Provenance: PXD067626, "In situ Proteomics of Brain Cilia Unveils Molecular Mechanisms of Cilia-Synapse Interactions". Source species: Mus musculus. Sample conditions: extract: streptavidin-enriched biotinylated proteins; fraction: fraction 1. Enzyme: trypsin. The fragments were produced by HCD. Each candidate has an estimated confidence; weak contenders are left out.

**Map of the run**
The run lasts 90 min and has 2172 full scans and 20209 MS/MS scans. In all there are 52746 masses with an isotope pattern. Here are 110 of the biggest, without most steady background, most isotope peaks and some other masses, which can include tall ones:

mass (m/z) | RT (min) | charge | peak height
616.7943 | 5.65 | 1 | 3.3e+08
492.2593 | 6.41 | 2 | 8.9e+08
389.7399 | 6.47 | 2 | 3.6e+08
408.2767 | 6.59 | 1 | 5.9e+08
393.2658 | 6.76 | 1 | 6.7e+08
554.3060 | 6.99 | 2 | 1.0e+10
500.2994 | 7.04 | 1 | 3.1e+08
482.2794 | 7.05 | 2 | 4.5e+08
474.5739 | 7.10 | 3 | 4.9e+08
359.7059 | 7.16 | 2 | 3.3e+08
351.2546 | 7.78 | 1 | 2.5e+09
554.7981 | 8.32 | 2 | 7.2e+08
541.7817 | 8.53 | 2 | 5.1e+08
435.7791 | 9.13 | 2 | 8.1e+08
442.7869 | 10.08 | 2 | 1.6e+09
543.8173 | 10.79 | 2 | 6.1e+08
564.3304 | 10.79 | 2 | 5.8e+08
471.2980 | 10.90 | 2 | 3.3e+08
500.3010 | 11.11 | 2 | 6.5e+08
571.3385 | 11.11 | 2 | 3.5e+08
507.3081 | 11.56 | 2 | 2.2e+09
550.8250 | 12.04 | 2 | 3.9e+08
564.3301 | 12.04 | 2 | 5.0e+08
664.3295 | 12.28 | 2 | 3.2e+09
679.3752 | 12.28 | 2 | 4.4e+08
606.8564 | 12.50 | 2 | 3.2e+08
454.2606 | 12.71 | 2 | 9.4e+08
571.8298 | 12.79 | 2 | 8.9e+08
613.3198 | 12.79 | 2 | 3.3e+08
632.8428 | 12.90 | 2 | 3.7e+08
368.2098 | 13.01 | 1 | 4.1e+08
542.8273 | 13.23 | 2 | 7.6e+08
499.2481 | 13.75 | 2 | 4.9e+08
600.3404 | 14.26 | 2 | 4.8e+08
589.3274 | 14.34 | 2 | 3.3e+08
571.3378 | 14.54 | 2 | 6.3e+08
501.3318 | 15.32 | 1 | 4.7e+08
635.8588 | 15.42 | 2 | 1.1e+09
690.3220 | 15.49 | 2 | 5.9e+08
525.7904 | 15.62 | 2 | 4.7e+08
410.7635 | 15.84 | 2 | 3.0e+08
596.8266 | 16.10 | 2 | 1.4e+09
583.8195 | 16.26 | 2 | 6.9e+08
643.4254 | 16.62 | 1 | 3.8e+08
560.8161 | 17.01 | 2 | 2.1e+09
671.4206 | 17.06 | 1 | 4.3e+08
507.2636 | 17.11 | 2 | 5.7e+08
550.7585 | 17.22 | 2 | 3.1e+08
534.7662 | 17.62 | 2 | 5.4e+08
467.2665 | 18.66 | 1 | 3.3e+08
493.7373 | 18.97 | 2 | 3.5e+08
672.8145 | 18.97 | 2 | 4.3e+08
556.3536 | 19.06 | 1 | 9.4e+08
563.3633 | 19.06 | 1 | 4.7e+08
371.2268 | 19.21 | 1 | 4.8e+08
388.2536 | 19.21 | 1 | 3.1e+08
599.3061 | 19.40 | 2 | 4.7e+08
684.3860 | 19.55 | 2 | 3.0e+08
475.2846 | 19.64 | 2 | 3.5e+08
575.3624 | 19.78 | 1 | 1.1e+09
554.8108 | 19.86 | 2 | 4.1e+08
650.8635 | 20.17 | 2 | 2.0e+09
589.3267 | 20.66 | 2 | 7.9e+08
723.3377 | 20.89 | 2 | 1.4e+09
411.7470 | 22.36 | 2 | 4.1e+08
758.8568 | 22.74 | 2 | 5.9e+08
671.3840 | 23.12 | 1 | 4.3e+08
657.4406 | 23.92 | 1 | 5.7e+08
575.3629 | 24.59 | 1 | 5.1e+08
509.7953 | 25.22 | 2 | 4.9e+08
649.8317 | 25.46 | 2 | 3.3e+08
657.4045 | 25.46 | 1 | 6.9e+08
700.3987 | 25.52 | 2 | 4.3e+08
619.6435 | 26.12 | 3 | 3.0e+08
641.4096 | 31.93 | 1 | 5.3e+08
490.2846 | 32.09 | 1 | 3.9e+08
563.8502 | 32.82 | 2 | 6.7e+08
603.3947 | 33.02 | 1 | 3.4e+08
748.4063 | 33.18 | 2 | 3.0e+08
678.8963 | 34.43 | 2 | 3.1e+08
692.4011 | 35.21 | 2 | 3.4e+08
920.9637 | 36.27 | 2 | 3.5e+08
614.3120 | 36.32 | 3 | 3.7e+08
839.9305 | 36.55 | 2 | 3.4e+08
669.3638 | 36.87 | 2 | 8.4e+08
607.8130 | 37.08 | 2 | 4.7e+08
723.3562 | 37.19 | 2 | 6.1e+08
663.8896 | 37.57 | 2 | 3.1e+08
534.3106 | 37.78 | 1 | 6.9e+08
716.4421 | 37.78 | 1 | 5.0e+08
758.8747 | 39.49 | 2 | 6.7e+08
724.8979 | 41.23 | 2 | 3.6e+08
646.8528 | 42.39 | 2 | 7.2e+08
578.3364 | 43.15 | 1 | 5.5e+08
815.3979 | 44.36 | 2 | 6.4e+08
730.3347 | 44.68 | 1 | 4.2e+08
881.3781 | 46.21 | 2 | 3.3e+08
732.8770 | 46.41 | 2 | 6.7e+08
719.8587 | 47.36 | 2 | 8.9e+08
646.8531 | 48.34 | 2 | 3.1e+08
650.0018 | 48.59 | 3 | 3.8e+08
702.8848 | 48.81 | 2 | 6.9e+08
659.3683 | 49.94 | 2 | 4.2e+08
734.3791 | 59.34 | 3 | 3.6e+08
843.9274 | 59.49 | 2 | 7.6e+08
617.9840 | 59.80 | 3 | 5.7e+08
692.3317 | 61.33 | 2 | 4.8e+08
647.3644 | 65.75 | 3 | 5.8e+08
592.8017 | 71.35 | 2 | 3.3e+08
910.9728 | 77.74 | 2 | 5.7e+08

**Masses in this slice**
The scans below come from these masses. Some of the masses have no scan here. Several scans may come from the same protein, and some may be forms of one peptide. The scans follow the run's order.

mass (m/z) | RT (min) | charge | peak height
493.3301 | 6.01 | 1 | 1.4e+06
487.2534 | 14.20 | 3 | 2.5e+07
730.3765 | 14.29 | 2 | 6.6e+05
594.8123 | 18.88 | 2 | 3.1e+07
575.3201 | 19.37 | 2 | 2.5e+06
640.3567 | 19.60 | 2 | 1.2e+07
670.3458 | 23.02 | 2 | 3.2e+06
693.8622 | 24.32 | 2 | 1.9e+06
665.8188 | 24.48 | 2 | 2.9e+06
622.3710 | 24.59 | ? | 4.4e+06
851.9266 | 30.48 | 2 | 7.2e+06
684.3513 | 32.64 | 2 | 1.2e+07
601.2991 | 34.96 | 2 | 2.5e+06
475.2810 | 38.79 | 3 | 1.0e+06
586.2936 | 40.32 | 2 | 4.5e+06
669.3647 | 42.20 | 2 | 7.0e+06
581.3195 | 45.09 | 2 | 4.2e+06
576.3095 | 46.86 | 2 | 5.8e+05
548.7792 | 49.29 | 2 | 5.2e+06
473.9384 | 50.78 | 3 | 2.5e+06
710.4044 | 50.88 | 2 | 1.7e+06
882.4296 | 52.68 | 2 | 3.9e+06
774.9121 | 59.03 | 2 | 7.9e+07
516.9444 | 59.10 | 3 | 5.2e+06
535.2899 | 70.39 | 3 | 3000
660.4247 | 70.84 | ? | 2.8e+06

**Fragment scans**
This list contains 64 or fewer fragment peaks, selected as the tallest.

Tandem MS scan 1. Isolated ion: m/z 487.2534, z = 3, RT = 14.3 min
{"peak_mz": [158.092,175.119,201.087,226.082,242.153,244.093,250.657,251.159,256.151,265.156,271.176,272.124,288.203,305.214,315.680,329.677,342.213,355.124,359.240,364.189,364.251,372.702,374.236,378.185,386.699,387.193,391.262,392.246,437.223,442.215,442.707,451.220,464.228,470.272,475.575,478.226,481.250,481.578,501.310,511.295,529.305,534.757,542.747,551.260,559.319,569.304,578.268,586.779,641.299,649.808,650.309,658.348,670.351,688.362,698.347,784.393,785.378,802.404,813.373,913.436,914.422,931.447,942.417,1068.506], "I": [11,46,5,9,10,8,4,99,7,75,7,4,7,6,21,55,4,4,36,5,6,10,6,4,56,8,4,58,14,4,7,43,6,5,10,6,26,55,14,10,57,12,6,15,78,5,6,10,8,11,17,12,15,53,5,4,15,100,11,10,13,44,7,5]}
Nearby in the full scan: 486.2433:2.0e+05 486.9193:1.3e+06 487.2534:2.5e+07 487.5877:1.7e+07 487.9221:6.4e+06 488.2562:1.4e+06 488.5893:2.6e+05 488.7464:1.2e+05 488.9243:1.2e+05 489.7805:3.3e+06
Fragment annotation:
y7	802.404
y5	559.319
b2^2	265.156
b1	392.246
b2	529.305
b4^2	386.699
prec-NH3^3	481.578
b3^2	329.677
y6	688.362
y1	175.119
y8	931.447
b5^2	451.220
y3	359.240
prec-H2O^3	481.250
y6-H2O	670.351
y7-NH3	785.378
b7^2	551.260
a2	501.310
y8-NH3	914.422
b3	658.348
y9^2	534.757
y1-NH3	158.092
b8^2	586.779
y8-H2O	913.436
b2-H2O	511.295
internal EN-H2O	226.082
internal EN	244.093
y2	288.203
y2-NH3	271.176
b5-NH3^2	442.707
b2-H2O^2	256.151
a1	364.251
intact tag	305.214
b7-NH3^2	542.747
b6-NH3^2	478.226
b8-NH3^2	578.268
y9	1068.506
y4-H2O	470.272
internal EA	201.087
internal AEA	272.124
y3-NH3	342.213
b5-H2O^2	442.215
b4-NH3^2	378.185
y7-H2O	784.393
Interpretation: [+304.2071]-SHENEAEALR - 0.99

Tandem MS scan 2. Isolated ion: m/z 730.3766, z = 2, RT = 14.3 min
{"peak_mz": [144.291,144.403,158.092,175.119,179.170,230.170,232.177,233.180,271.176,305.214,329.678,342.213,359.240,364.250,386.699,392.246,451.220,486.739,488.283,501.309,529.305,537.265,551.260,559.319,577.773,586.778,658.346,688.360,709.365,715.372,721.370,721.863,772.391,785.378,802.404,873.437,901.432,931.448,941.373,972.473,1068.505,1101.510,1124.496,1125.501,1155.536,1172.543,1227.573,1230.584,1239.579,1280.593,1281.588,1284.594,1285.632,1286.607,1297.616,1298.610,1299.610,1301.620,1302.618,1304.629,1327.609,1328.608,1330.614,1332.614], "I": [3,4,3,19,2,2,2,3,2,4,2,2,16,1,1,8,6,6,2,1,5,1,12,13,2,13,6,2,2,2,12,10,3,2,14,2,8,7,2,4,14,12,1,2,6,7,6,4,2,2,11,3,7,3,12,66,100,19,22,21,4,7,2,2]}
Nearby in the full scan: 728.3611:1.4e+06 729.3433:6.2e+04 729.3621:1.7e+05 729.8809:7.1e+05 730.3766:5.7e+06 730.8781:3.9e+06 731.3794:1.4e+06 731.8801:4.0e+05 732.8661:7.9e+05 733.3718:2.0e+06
Same neutral mass as scan 1, at another charge and at about the same time. Shared peaks include scan 1's b8^2, y1, y3, y5, y6, y7, y8 and y9.
Fragment annotation:
y1	175.119
y3	359.240
y9	1068.505
y7	802.404
b8^2	586.778
y5	559.319
prec-H2O^2	721.370
b7	1101.510
b7^2	551.260
prec-NH3^2	721.863
b5	901.432
b1	392.246
y8	931.448
b9	1285.632
b8	1172.543
b5^2	451.220
b6^2	486.739
b3	658.346
b2	529.305
b6	972.473
intact tag	305.214
y1-NH3	158.092
b4	772.391
y2-NH3	271.176
y3-NH3	342.213
y7-NH3	785.378
y6	688.360
a5	873.437
y4	488.283
b8-H2O^2	577.773
a2	501.309
a1	364.250
Interpretation: [+304.2071]-SHENEAEALR - 0.99

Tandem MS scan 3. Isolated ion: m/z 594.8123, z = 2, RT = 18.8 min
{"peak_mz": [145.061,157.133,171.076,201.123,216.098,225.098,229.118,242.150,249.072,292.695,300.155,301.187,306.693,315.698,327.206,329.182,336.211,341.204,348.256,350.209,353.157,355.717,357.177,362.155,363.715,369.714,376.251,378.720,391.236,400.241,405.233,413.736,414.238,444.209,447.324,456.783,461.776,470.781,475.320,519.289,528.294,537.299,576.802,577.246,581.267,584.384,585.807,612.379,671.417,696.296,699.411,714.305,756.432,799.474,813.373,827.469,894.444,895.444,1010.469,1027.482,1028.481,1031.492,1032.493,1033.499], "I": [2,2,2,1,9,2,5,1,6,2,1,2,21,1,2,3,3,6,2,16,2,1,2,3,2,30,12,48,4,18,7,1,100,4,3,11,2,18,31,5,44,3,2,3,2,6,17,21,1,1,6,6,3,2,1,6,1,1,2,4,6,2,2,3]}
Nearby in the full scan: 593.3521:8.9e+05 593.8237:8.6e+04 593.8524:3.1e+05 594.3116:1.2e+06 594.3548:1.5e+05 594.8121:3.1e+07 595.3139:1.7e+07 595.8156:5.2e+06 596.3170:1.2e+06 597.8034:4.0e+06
Fragment annotation:
b6^2	414.238
b5^2	378.720
b8^2	528.294
b2	475.320
b5-H2O^2	369.714
b3	612.379
b7^2	470.781
prec-H2O^2	585.807
b4^2	350.209
b1	376.251
internal SGA	216.098
b6-H2O^2	405.233
a3	584.384
b6	827.469
y2	249.072
y7	714.305
b4-H2O^2	341.204
b4	699.411
b8-H2O^2	519.289
internal LD	229.118
b5	756.432
y3	362.155
internal SGAL	329.182
y6	577.246
a2	447.324
a1	348.256
b7-H2O^2	461.776
internal HSGA	353.157
internal SG	145.061
internal HS	225.098
a6	799.474
internal GALD	357.177
y7-H2O	696.296
a4	671.417
internal GAL	242.150
internal ALD	300.155
y8	813.373
internal LD-CO	201.123
Interpretation: [+304.2071]-AVHSGALDD - 0.99

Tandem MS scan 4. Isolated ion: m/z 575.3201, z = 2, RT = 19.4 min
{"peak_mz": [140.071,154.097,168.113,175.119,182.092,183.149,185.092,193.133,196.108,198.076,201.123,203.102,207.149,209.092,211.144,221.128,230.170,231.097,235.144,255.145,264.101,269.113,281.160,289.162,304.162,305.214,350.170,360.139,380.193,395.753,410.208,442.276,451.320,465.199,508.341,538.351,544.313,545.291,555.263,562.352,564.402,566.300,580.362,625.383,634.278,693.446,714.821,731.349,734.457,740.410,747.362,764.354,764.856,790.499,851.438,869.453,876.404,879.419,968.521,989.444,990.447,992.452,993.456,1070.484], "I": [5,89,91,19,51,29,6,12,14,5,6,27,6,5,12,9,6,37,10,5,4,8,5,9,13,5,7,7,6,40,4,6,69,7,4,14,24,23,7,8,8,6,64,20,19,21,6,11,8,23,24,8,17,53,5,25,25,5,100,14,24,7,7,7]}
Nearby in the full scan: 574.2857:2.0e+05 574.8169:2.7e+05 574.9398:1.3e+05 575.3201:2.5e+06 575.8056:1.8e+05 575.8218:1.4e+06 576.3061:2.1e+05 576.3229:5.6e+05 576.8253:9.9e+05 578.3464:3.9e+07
Fragment annotation:
y1	451.320
y2	580.362
y4	790.499
y4^2	395.753
b2	231.097
a2	203.102
y3	693.446
y2-H2O	562.352
b3	360.139
intact tag	305.214
Interpretation: TEEPIEK[+304.2071] - 0.98

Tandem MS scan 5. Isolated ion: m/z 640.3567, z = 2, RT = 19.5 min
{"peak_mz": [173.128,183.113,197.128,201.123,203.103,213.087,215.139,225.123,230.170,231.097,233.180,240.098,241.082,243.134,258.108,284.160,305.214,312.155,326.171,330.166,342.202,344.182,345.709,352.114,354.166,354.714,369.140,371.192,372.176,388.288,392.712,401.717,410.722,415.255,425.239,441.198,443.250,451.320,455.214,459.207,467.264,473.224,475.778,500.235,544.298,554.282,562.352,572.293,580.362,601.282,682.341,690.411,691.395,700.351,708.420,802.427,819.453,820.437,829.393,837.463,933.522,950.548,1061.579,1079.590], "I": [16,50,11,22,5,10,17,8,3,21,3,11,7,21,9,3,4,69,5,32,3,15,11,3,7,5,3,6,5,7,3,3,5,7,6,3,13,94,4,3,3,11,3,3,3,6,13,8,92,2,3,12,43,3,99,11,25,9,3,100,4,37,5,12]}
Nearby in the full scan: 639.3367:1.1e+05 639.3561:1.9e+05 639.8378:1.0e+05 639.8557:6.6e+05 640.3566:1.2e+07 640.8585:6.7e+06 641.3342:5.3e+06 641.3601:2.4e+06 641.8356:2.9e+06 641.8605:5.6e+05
Fragment annotation:
y4	837.463
y3	708.420
y1	451.320
y2	580.362
b3-H2O	312.155
b2-H2O	183.113
y3-NH3	691.395
y5	950.548
b3	330.166
y4-H2O	819.453
b2	201.123
internal TE	231.097
internal EL	243.134
internal EL-CO	215.139
a2	173.128
internal TEL	344.182
y2-H2O	562.352
b4	443.250
y3-H2O	690.411
y6	1079.590
internal EQ-H2O	240.098
internal TELE	473.224
internal TE-H2O	213.087
internal EQ	258.108
y4-NH3	820.437
b5	572.293
internal EL-H2O	225.123
a4	415.255
internal ELE-H2O	354.166
internal LEQ	371.192
b4-H2O	425.239
b5-H2O	554.282
y4-NH3^2	410.722
y6-H2O	1061.579
internal TE-CO	203.103
internal ELE	372.176
internal TEL-H2O	326.171
intact tag	305.214
y5-NH3	933.522
b6	700.351
y5^2	475.778
a5	544.298
b7	829.393
b6-H2O	682.341
internal ELEQ	500.235
y5-NH3^2	467.264
Interpretation: VTELEQEK[+304.2071] - 0.99

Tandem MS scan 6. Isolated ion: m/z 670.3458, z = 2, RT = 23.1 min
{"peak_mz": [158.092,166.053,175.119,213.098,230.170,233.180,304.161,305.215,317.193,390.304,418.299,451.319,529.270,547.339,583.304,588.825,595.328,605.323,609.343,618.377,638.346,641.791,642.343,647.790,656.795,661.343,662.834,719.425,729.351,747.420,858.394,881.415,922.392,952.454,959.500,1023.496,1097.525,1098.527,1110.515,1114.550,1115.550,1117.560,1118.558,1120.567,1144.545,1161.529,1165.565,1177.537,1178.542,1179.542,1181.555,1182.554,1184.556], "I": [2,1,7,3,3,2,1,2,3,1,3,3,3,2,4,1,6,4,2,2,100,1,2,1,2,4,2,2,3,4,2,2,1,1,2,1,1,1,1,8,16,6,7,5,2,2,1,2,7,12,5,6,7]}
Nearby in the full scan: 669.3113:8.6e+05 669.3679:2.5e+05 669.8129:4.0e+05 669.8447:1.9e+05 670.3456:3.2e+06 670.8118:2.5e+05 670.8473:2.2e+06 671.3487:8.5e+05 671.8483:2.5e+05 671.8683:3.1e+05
Fragment annotation:
prec-CH4SO^2	638.346
y1	175.119
b4	747.420
prec-H2O^2	661.343
b1	418.299
y7-CH4SO	729.351
y3	317.193
y5-CH4SO	529.270
b6-CH4SO	959.500
y8-CH4SO	858.394
y1-NH3	158.092
b2	547.339
b3	618.377
intact tag	305.215
a4	719.425
b6	1023.496
a1	390.304
b8	1165.565
y8	922.392
Interpretation: [+304.2071]-LEAEM[+15.9949]EAAR - 0.90

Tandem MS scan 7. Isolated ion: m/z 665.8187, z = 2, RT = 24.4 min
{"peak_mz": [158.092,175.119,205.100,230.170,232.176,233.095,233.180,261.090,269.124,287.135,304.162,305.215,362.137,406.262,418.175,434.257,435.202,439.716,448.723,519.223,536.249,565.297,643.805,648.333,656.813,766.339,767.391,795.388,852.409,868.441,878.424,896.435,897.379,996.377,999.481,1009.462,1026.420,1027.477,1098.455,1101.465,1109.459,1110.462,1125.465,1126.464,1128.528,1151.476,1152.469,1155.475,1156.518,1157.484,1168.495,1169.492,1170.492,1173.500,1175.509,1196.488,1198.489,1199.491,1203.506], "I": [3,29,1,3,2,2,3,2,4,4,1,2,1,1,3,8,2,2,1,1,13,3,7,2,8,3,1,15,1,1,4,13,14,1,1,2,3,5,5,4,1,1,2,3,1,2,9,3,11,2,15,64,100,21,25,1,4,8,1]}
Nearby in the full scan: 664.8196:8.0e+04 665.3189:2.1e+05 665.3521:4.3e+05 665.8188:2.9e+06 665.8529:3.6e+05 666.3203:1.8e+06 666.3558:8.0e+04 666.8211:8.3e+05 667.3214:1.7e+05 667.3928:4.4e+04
Fragment annotation:
y1	175.119
b4	795.388
y7	897.379
b5	896.435
y4	536.249
b7	1156.518
prec-H2O^2	656.813
b1	434.257
b6	1027.477
y2-NH3	287.135
b5-H2O	878.424
b2	565.297
y1-NH3	158.092
y6	766.339
y3-NH3	418.175
b6-H2O	1009.462
intact tag	305.215
b3-H2O	648.333
y3	435.202
a4	767.391
a1	406.262
a6	999.481
y2	304.162
a7	1128.528
y4-NH3	519.223
internal MTE	362.137
a5	868.441
Interpretation: [+304.2071]-EMTETMER - 0.99

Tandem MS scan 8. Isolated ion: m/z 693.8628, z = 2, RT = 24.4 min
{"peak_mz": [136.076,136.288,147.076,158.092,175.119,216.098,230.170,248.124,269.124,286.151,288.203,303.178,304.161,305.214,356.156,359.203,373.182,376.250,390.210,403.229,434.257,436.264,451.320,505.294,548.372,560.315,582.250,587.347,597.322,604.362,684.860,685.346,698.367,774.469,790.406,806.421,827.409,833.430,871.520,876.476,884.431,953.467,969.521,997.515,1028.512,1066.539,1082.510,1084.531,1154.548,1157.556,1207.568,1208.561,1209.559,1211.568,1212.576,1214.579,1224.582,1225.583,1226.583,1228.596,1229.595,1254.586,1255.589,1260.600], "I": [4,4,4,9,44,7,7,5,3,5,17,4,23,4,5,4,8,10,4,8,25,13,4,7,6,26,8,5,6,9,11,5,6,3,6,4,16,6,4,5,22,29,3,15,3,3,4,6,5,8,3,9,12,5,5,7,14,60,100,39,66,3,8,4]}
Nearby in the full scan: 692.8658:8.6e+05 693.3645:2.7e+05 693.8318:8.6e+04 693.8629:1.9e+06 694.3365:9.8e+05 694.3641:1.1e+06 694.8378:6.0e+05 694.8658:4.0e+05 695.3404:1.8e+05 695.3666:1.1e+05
Fragment annotation:
y1	175.119
y8	953.467
y5	560.315
b1	434.257
b5	884.431
b4	827.409
b6	997.515
prec-H2O^2	684.860
y1-NH3	158.092
y3-NH3	373.182
y7	790.406
b2	597.322
b3	698.367
y2-NH3	286.151
prec-NH3^2	685.346
y2	303.178
y3	390.210
intact tag	305.214
Y immonium	136.076
a6	969.521
b7-H2O	1066.539
Interpretation: [+304.2071]-EYTEGISQR - 0.99

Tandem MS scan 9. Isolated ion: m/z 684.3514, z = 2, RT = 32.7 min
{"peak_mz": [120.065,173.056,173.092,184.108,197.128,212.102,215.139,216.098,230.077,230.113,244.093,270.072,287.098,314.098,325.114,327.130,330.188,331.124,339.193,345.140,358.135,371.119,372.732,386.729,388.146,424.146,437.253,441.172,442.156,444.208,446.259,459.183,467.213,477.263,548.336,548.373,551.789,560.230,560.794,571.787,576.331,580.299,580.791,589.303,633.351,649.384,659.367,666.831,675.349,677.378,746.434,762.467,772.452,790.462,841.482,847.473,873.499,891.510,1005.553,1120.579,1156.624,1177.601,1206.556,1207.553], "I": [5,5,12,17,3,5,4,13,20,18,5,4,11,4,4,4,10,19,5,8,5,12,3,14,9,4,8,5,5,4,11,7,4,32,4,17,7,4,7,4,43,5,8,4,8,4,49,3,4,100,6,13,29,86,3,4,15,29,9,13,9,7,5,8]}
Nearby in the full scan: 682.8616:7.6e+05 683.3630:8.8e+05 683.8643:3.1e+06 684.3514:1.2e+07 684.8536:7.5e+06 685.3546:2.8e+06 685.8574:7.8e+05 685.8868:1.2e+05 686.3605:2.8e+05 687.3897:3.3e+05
Fragment annotation:
b4	677.378
b5	790.462
b4-H2O	659.367
b3	576.331
b2	477.263
b5-H2O	772.452
b6	891.510
internal ND	230.077
internal TND	331.124
y3-H2O	230.113
b6-H2O	873.499
b8	1120.579
internal TN	216.098
a5	762.467
y2-H2O	173.092
internal NDG	287.098
internal TNDG	388.146
b7	1005.553
y4-H2O	345.140
b9	1177.601
y5-H2O	459.183
internal DGA	244.093
internal NDGA	358.135
y1	120.065
internal DG	173.056
prec-H2O^2	675.349
internal TI	215.139
a3	548.336
y6-H2O	560.230
a4	649.384
internal ITND	444.208
internal TI-H2O	197.128
Interpretation: [+304.2071]-GDVTITNDGAT - 0.99

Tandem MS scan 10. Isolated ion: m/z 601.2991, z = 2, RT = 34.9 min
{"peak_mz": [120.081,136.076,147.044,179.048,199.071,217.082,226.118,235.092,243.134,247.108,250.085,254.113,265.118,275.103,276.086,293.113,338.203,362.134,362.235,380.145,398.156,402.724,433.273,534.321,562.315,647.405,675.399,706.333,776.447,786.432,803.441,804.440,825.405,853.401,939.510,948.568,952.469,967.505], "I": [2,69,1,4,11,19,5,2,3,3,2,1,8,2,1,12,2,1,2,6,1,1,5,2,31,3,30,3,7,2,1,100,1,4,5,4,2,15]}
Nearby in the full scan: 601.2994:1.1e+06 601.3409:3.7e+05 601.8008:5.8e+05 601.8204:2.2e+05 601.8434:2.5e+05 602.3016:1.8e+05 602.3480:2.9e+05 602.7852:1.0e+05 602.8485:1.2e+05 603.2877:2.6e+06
Fragment annotation:
b5	804.440
Y immonium	136.076
b3	562.315
b4	675.399
y2-H2O	217.082
b6	967.505
internal EY	293.113
internal EY-CO	265.118
a5	776.447
y3-H2O	380.145
b2	433.273
a6	939.510
internal EL	243.134
a4	647.405
y2	235.092
a3	534.321
b1	362.235
b5-H2O	786.432
internal EY-H2O	275.103
y3	398.156
Interpretation: [+304.2071]-GAELEYES - 0.99

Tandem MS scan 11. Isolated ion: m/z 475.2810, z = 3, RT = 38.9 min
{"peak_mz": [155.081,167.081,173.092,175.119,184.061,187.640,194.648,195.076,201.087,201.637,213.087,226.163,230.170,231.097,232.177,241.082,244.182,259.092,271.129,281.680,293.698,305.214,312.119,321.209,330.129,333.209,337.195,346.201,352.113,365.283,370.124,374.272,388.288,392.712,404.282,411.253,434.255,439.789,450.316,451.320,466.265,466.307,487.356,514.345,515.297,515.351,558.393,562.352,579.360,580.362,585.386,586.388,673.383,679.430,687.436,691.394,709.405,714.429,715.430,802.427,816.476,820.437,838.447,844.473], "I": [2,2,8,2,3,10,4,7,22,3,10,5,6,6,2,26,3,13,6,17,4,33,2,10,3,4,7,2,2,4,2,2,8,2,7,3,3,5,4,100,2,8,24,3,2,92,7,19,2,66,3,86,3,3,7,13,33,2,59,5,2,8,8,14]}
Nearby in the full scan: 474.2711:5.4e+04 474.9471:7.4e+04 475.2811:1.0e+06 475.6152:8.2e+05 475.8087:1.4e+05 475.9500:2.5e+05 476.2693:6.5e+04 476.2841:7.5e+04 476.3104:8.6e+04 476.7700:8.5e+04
Fragment annotation:
y1	451.320
b2	515.351
b3	586.388
y2	580.362
b4	715.430
intact tag	305.214
y3	709.405
internal EE-H2O	241.082
a2	487.356
internal AE	201.087
y2-H2O	562.352
y2-H2O^2	281.680
b5	844.473
internal EE	259.092
y3-H2O	691.394
y4-H2O	820.437
internal AE-CO	173.092
y4	838.447
a3	558.393
a4	687.436
internal EE-CO	231.097
y1^2	226.163
internal AEE	330.129
a1	374.272
y3-H2O^2	346.201
internal AEE-H2O	312.119
a5	816.476
Interpretation: [+304.2071]-PIAEEEK[+304.2071] - 0.50; alternatively [+304.2071]-PLAEEEK[+304.2071] - 0.50
Mass alone cannot separate the I and L versions.

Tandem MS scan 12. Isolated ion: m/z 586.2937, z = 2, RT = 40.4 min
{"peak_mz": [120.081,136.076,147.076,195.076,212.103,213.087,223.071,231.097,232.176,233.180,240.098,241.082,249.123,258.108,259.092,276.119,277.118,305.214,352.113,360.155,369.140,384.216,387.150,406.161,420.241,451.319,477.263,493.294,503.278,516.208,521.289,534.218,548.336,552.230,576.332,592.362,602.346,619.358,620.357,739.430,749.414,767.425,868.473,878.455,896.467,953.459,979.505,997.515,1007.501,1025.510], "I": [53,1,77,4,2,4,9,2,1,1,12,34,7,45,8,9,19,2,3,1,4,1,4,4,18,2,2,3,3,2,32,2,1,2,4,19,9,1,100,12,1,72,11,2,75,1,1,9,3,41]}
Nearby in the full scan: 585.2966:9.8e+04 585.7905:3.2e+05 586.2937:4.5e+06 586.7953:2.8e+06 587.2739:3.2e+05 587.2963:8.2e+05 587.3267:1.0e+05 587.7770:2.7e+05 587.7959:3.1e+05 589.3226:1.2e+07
Fragment annotation:
b3	620.357
y1	147.076
b5	896.467
b4	767.425
F immonium	120.081
y2-H2O	258.108
b6	1025.510
b2	521.289
a3	592.362
internal FE	277.118
b1	420.241
a4	739.430
a5	868.473
y2	276.119
b3-H2O	602.346
a6	997.515
y2-NH3	259.092
internal FE-CO	249.123
y3-H2O	387.150
internal FEE	406.161
b6-H2O	1007.501
a2	493.294
b2-H2O	503.278
y4	552.230
b5-H2O	878.455
y4-H2O	534.218
intact tag	305.214
b4-H2O	749.414
Interpretation: [+304.2071]-DTVFEEQ - 0.99

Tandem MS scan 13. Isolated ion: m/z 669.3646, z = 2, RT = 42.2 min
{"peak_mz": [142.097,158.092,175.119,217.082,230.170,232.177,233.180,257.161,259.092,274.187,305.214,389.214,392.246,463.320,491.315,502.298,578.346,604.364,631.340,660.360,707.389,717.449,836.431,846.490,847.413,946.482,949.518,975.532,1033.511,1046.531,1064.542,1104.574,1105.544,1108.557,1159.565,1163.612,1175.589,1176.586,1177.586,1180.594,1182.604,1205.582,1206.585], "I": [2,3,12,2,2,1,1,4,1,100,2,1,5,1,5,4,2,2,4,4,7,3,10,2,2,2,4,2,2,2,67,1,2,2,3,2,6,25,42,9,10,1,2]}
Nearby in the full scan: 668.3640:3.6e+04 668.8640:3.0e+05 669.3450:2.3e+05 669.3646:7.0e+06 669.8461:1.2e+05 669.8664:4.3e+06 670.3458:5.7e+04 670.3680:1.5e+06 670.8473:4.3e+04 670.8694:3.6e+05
Fragment annotation:
y2	274.187
b7	1064.542
y1	175.119
b5	836.431
b4	707.389
b2	491.315
b1	392.246
b6	949.518
prec-H2O^2	660.360
y5	631.340
y4	502.298
y2-NH3	257.161
y1-NH3	158.092
b8	1163.612
b3	578.346
y8	946.482
y7	847.413
b7-H2O	1046.531
intact tag	305.214
internal SE	217.082
y3	389.214
a2	463.320
internal EE	259.092
Interpretation: [+304.2071]-SVSEELDVR - 0.99

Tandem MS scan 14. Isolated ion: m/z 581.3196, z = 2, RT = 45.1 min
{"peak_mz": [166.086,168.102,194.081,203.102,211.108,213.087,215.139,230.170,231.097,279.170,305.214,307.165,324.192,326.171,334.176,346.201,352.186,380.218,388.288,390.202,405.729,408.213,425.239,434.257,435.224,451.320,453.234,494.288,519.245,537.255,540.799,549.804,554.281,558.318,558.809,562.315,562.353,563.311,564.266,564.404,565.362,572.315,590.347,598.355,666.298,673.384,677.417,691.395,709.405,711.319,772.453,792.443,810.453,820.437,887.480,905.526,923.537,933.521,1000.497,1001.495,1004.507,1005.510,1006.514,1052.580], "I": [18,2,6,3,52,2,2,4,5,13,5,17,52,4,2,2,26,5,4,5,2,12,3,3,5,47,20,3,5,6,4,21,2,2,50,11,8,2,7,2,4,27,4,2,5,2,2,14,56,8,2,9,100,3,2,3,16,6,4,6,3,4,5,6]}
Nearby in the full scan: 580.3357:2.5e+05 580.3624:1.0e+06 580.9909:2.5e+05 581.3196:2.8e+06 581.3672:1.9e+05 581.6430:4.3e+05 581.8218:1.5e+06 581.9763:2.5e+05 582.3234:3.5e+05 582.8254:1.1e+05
Fragment annotation:
y3	709.405
b3	324.192
y1	451.320
prec-H2O^2	572.315
b4	453.234
y3-H2O	691.395
y2-H2O	562.353
b6	711.319
b5-H2O	564.266
b4-H2O	435.224
intact tag	305.214
a4	425.239
y4-H2O	820.437
Interpretation: [+42.0106]-PIAEEEK[+304.2071] - 0.30; alternatively [+42.0106]-PLAEEEK[+304.2071] - 0.30
Mass alone cannot separate the I and L versions.

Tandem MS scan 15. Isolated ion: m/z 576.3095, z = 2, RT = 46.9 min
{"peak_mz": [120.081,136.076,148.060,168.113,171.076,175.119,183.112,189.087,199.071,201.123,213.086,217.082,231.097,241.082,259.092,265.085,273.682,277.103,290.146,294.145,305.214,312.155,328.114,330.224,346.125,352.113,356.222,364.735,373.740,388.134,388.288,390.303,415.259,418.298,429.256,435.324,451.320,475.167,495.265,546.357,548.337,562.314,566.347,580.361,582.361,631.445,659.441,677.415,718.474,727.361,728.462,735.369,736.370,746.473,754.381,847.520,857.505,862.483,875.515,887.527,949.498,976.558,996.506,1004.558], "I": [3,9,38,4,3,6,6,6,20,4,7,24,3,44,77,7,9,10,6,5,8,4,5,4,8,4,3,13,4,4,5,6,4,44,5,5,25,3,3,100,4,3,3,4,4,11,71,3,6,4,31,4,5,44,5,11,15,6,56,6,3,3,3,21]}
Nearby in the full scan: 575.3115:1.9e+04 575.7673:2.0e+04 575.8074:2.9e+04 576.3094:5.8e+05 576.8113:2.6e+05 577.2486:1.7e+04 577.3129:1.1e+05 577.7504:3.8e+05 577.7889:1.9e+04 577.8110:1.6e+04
Fragment annotation:
b2	546.357
y2-H2O	259.092
b3	659.441
b5	875.515
b1	418.298
b4	746.473
y1	148.060
b4-H2O	728.462
internal SE	217.082
b6	1004.558
internal SE-H2O	199.071
b5-H2O	857.505
a5	847.520
a3	631.445
y2	277.103
internal SEE	346.125
intact tag	305.214
a4	718.474
internal SE-CO	189.087
a1	390.303
internal LS-H2O	183.112
internal SEE-H2O	328.114
y3-H2O	388.134
internal LS	201.123
a6	976.558
y4-H2O	475.167
Interpretation: [+304.2071]-LQLSEEE - 0.99

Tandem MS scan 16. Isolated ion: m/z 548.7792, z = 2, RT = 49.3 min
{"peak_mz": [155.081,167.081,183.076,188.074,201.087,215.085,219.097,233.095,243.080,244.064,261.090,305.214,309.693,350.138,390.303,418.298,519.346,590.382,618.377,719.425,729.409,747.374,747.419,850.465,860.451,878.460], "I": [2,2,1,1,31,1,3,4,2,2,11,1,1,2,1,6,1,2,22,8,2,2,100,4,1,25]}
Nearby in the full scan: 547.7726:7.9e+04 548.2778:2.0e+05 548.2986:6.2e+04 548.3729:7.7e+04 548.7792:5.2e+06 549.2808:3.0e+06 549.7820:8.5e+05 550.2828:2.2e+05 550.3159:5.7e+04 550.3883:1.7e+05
Relative to scan 6, the neutral mass is about 243.13 Da lighter. The peaks in common include that scan's b1, b3 and b4.
Fragment annotation:
b4	747.419
y2-H2O	201.087
b5	878.460
b3	618.377
internal EM	261.090
a4	719.425
b1	418.298
internal EM-CO	233.095
a5	850.465
y2	219.097
internal EM-H2O	243.080
b4-H2O	729.409
y3	350.138
a3	590.382
a1	390.303
intact tag	305.214
b5-H2O	860.451
a2	519.346
Interpretation: [+304.2071]-LEAEMEA - 0.95

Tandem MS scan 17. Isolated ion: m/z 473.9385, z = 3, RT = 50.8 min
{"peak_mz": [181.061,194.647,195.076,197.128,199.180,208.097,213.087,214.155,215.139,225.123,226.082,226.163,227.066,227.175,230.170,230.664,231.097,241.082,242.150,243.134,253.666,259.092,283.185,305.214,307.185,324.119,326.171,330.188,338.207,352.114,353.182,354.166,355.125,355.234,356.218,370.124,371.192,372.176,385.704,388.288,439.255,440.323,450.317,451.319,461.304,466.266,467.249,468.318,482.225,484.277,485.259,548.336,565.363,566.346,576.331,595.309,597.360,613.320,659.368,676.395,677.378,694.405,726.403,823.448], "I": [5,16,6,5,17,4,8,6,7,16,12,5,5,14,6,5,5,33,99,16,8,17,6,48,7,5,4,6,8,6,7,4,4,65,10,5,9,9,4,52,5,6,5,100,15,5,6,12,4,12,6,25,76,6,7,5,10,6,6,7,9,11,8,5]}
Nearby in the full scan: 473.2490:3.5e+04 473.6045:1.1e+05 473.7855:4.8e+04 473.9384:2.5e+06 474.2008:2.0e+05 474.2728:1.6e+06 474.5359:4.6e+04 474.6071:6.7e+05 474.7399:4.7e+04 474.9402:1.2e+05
Fragment annotation:
y1	451.319
b2	242.150
y2	565.363
b3	355.234
intact tag	305.214
internal EE-H2O	241.082
y2-NH3	548.336
internal EE	259.092
internal LL-CO	199.180
b2-NH3	225.123
internal LE	243.134
internal LL	227.175
b4	468.318
internal QLLE	484.277
y3	694.405
internal LLE	356.218
b5	597.360
y3-NH3	677.378
internal LEE	372.176
b6	726.403
b3-NH3	338.207
y3-H2O	676.395
internal LE-CO	215.139
y2^2	283.185
a2	214.155
a4	440.323
internal LLEE	485.259
internal EE-CO	231.097
y4	823.448
y1^2	226.163
internal LEE-H2O	354.166
Interpretation: LQLLEEENK[+304.2071] - 0.99

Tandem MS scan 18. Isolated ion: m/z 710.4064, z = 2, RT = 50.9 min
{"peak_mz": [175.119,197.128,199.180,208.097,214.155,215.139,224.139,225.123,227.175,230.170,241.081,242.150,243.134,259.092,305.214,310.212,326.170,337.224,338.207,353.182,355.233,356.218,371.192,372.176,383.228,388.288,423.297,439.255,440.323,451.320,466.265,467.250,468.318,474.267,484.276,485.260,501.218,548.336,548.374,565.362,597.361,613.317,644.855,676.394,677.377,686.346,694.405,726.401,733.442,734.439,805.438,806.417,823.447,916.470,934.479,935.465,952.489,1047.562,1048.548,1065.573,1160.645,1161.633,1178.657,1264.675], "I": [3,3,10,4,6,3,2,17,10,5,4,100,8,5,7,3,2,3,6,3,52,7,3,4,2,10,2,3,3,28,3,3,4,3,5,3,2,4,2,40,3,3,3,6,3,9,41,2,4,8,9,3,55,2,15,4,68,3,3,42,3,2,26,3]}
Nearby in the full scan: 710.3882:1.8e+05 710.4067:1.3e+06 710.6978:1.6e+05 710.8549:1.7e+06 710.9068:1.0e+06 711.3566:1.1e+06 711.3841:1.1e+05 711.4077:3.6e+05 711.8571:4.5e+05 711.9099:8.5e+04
Same neutral mass as scan 17, at another charge and at about the same time. Shared peaks include scan 17's b3, b4, b5, b6, y1, y2, y3 and y4.
Fragment annotation:
b2	242.150
y5	952.489
y4	823.447
b3	355.233
y6	1065.573
y3	694.405
y2	565.362
y1	451.320
y7	1178.657
b2-NH3	225.123
y5-H2O	934.479
internal LL	227.175
internal LL-CO	199.180
y4-H2O	805.438
internal LE	243.134
intact tag	305.214
internal LLE	356.218
y3-H2O	676.394
a2	214.155
b3-NH3	338.207
internal EE	259.092
internal QLLE	484.276
b4	468.318
internal EE-H2O	241.081
y5-NH3	935.465
y2-NH3	548.336
internal LEE	372.176
y3-NH3	677.377
internal LE-CO	215.139
y6-NH3	1048.548
y6-H2O	1047.562
b3-H2O	337.224
a4	440.323
internal LLEE	485.260
y4-NH3	806.417
y7-H2O	1160.645
b5	597.361
y8-H2O^2	644.855
y7-NH3	1161.633
internal LEEE	501.218
b2-H2O	224.139
b6	726.401
Interpretation: LQLLEEENK[+304.2071] - 0.99

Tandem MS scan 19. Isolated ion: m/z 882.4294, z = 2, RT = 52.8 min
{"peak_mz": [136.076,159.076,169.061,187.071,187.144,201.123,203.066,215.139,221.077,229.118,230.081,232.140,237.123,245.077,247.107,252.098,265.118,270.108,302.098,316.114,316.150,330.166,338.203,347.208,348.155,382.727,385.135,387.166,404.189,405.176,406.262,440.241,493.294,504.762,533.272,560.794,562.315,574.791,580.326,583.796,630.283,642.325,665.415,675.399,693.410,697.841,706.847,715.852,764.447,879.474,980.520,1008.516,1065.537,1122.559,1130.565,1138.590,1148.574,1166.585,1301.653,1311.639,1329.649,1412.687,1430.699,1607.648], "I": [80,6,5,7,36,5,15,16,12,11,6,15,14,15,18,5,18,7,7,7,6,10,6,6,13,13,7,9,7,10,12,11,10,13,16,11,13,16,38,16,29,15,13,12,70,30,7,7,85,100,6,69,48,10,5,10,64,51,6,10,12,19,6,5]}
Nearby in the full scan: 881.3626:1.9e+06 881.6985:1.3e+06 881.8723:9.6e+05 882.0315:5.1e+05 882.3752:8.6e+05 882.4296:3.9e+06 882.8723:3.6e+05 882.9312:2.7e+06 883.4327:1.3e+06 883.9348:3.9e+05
Fragment annotation:
b6	879.474
b5	764.447
Y immonium	136.076
b4	693.410
b7	1008.516
b9-H2O	1148.574
b9	1166.585
b8	1065.537
b3	580.326
internal TL-CO	187.144
b11-H2O	1412.687
internal TY	265.118
internal TY-H2O	247.107
internal TL	215.139
internal DE	245.077
y2-H2O	203.066
internal TY-CO	237.123
a4	665.415
b3-H2O	562.315
b4-H2O	675.399
b10	1329.649
b1	406.262
y2	221.077
internal LD	229.118
internal TLD	330.166
b2	493.294
b10-H2O	1311.639
a9	1138.590
internal DEG	302.098
internal AD	187.071
internal ADE	316.114
b11	1430.699
internal GT	159.076
a7	980.520
a10	1301.653
y3-H2O	316.150
internal SI	201.123
Interpretation: [+304.2071]-TSSIADEGTYTLDS - 0.99

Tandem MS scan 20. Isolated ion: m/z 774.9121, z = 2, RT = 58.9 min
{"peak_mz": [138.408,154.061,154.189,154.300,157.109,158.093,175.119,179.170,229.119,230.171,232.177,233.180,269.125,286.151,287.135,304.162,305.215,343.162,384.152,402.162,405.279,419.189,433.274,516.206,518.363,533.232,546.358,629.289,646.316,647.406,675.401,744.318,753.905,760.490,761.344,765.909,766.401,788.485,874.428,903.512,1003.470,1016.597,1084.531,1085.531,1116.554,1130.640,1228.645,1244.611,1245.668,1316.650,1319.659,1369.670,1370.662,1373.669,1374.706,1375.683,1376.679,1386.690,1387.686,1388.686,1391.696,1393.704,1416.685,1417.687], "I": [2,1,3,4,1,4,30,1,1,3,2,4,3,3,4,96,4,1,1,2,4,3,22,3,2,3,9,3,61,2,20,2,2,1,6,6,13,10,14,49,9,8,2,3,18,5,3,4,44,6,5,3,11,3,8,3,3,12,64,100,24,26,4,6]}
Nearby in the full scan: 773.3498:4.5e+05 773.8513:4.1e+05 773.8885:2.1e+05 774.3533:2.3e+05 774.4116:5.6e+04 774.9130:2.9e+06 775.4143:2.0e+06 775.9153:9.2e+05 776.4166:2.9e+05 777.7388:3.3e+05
Fragment annotation:
y2	304.162
y5	646.316
b5	903.512
b8	1245.668
y1	175.119
b1	433.274
b3	675.401
y9	1116.554
y7	874.428
prec-NH3^2	766.401
b4	788.485
b2	546.358
y8	1003.470
b6	1016.597
b9	1374.706
prec-H2O^2	765.909
y6	761.344
b7	1130.640
y1-NH3	158.093
y2-NH3	287.135
a1	405.279
intact tag	305.215
y4-NH3	516.206
y3	419.189
y5-NH3	629.289
y2-H2O	286.151
b8-NH3	1228.645
y4	533.232
y3-NH3	402.162
y6-NH3	744.318
a3	647.406
a2	518.363
internal LD	229.119
internal DLN	343.162
a4	760.490
y1-H2O	157.109
Interpretation: [+304.2071]-QLELDLNDER - 0.99

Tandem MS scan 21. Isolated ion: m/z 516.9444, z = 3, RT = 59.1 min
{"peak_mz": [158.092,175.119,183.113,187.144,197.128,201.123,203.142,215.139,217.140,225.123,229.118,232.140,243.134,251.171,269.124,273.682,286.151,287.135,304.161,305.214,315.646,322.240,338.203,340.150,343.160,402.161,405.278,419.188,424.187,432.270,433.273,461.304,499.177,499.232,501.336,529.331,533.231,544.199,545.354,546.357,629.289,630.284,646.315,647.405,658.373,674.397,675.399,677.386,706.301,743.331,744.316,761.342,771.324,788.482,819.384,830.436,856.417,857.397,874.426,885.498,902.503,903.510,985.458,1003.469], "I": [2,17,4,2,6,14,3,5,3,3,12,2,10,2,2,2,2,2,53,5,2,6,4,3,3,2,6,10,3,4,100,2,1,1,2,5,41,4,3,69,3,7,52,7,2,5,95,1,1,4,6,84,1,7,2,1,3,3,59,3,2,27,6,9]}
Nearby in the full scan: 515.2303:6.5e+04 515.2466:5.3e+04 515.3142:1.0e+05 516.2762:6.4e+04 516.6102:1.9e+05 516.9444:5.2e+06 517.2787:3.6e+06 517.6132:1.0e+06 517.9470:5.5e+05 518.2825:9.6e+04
Same neutral mass as scan 20, in a different charge state and at about the same time. Shared peaks include that scan's y1, y2, y3, y4, y5, y6, y7 and y8.
Fragment annotation:
b1	433.273
b3	675.399
y6	761.342
b2	546.357
y7	874.426
y2	304.161
y5	646.315
y4	533.231
b5	903.510
y1	175.119
internal LD-CO	201.123
internal LD	229.118
y3	419.188
internal LE	243.134
y8	1003.469
a3	647.405
b4	788.482
a1	405.278
y6-NH3	744.316
y8-H2O	985.458
intact tag	305.214
internal LE-CO	215.139
b2-NH3	529.331
y6-H2O	743.331
y7-H2O	856.417
b5-H2O	885.498
y7-NH3	857.397
internal DLN	343.160
y5-NH3	629.289
internal LE-H2O	225.123
y1-NH3	158.092
y2-H2O	286.151
y2-NH3	287.135
b3-NH3	658.373
y3-NH3	402.161
Interpretation: [+304.2071]-QLELDLNDER - 0.99

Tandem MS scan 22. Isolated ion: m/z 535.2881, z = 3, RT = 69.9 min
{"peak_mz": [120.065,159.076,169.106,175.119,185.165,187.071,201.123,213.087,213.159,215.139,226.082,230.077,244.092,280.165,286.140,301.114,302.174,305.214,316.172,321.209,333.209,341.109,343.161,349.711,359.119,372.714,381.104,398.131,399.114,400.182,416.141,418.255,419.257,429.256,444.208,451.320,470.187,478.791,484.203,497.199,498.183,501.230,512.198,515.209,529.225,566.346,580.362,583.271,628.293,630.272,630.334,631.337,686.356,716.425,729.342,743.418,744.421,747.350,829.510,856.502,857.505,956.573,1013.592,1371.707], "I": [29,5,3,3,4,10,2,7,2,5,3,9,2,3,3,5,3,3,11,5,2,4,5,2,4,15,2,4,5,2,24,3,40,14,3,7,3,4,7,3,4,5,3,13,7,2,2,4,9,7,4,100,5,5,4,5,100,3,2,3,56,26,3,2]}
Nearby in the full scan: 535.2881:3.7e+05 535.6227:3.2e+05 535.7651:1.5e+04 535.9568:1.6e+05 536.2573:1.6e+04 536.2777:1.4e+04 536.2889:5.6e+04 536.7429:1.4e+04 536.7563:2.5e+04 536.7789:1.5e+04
Fragment annotation:
b4	744.421
b3	631.337
b5	857.505
b1	419.257
y1	120.065
b6	956.573
internal GEND	416.141
internal GE	187.071
internal ND	230.077
y6-H2O	630.272
internal PD	213.087
a4	716.425
internal NDL	343.161
internal GEN	301.114
y2-H2O	215.139
internal GE-CO	159.076
internal END	359.119
internal LV-CO	185.165
internal END-H2O	341.109
y7-H2O	729.342
internal VGE	286.140
b7	1013.592
y4-H2O	444.208
y7	747.350
intact tag	305.214
internal EN-H2O	226.082
internal VGEN	400.182
b10	1371.707
internal LV	213.159
internal EN	244.092
a5	829.510
Interpretation: [+304.2071]-NPDILVGENDLT - 0.99

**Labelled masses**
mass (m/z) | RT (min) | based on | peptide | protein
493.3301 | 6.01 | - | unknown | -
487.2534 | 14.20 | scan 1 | [+304.2071]-SHENEAEALR | Myo5a
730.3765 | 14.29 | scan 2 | [+304.2071]-SHENEAEALR | Myo5a
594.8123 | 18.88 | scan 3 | [+304.2071]-AVHSGALDD | Tcp1
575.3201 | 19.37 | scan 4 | TEEPIEK[+304.2071] | Myo5a
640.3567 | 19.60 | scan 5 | VTELEQEK[+304.2071] | Myo5a
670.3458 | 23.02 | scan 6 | [+304.2071]-LEAEM[+15.9949]EAAR | Pspc1
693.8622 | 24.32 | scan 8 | [+304.2071]-EYTEGISQR | Mff
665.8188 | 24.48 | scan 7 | [+304.2071]-EMTETMER | Myo5a
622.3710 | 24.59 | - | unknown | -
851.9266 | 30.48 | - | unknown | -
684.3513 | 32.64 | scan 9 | [+304.2071]-GDVTITNDGAT | Tcp1 (or a close relative)
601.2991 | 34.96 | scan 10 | [+304.2071]-GAELEYES | Myo5a
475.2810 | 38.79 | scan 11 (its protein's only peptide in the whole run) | [+304.2071]-PIAEEEK[+304.2071] (I or L uncertain) | Slc25a27 (or a close relative) (rests on one peptide)
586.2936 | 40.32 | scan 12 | [+304.2071]-DTVFEEQ | Myo5a
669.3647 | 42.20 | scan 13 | [+304.2071]-SVSEELDVR | Myo5a
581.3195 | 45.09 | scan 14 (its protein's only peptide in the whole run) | [+42.0106]-PIAEEEK[+304.2071] (only a guess) | Slc25a27 (or a close relative), if the peptide is right (rests on one peptide)
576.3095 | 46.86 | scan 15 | [+304.2071]-LQLSEEE | Myo5a (or a close relative)
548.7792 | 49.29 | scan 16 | [+304.2071]-LEAEMEA | Pspc1
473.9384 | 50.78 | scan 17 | LQLLEEENK[+304.2071] | Mff
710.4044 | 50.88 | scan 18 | LQLLEEENK[+304.2071] | Mff
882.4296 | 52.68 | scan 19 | [+304.2071]-TSSIADEGTYTLDS | Myo5a
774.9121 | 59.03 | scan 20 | [+304.2071]-QLELDLNDER | Myo5a
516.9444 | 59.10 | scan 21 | [+304.2071]-QLELDLNDER | Myo5a
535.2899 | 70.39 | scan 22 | [+304.2071]-NPDILVGENDLT | Myo5a (or a close relative)
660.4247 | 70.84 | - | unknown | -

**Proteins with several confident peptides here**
- Scans 1, 2, 4, 5, 7, 10, 12, 13, 15, 19, 20, 21 and 22: 11 peptides of Unconventional myosin-Va (Myo5a, Q99104). These scans cover residues 64-75, 570-576, 971-977, 1051-1058, 1066-1075, 1140-1146, 1162-1169, 1198-1205, 1254-1262, 1332-1341 and 1648-1661 of its 1853 residues. 2 of the peptides could also come from a close relative.
- Scans 3 and 9: 2 peptides of T-complex protein 1 subunit alpha (Tcp1, P11983). These scans cover residues 50-60 and 548-556 of its 556 residues. 1 of the peptides could also come from a close relative.
- Scans 6 and 16: 2 peptides of Paraspeckle component 1 (Pspc1, Q8R326). These scans cover residues 303-311 of its 523 residues.
- Scans 8, 17 and 18: 2 peptides of Mitochondrial fission factor (Mff, Q6PCP5). These scans cover residues 12-20 and 256-264 of its 291 residues.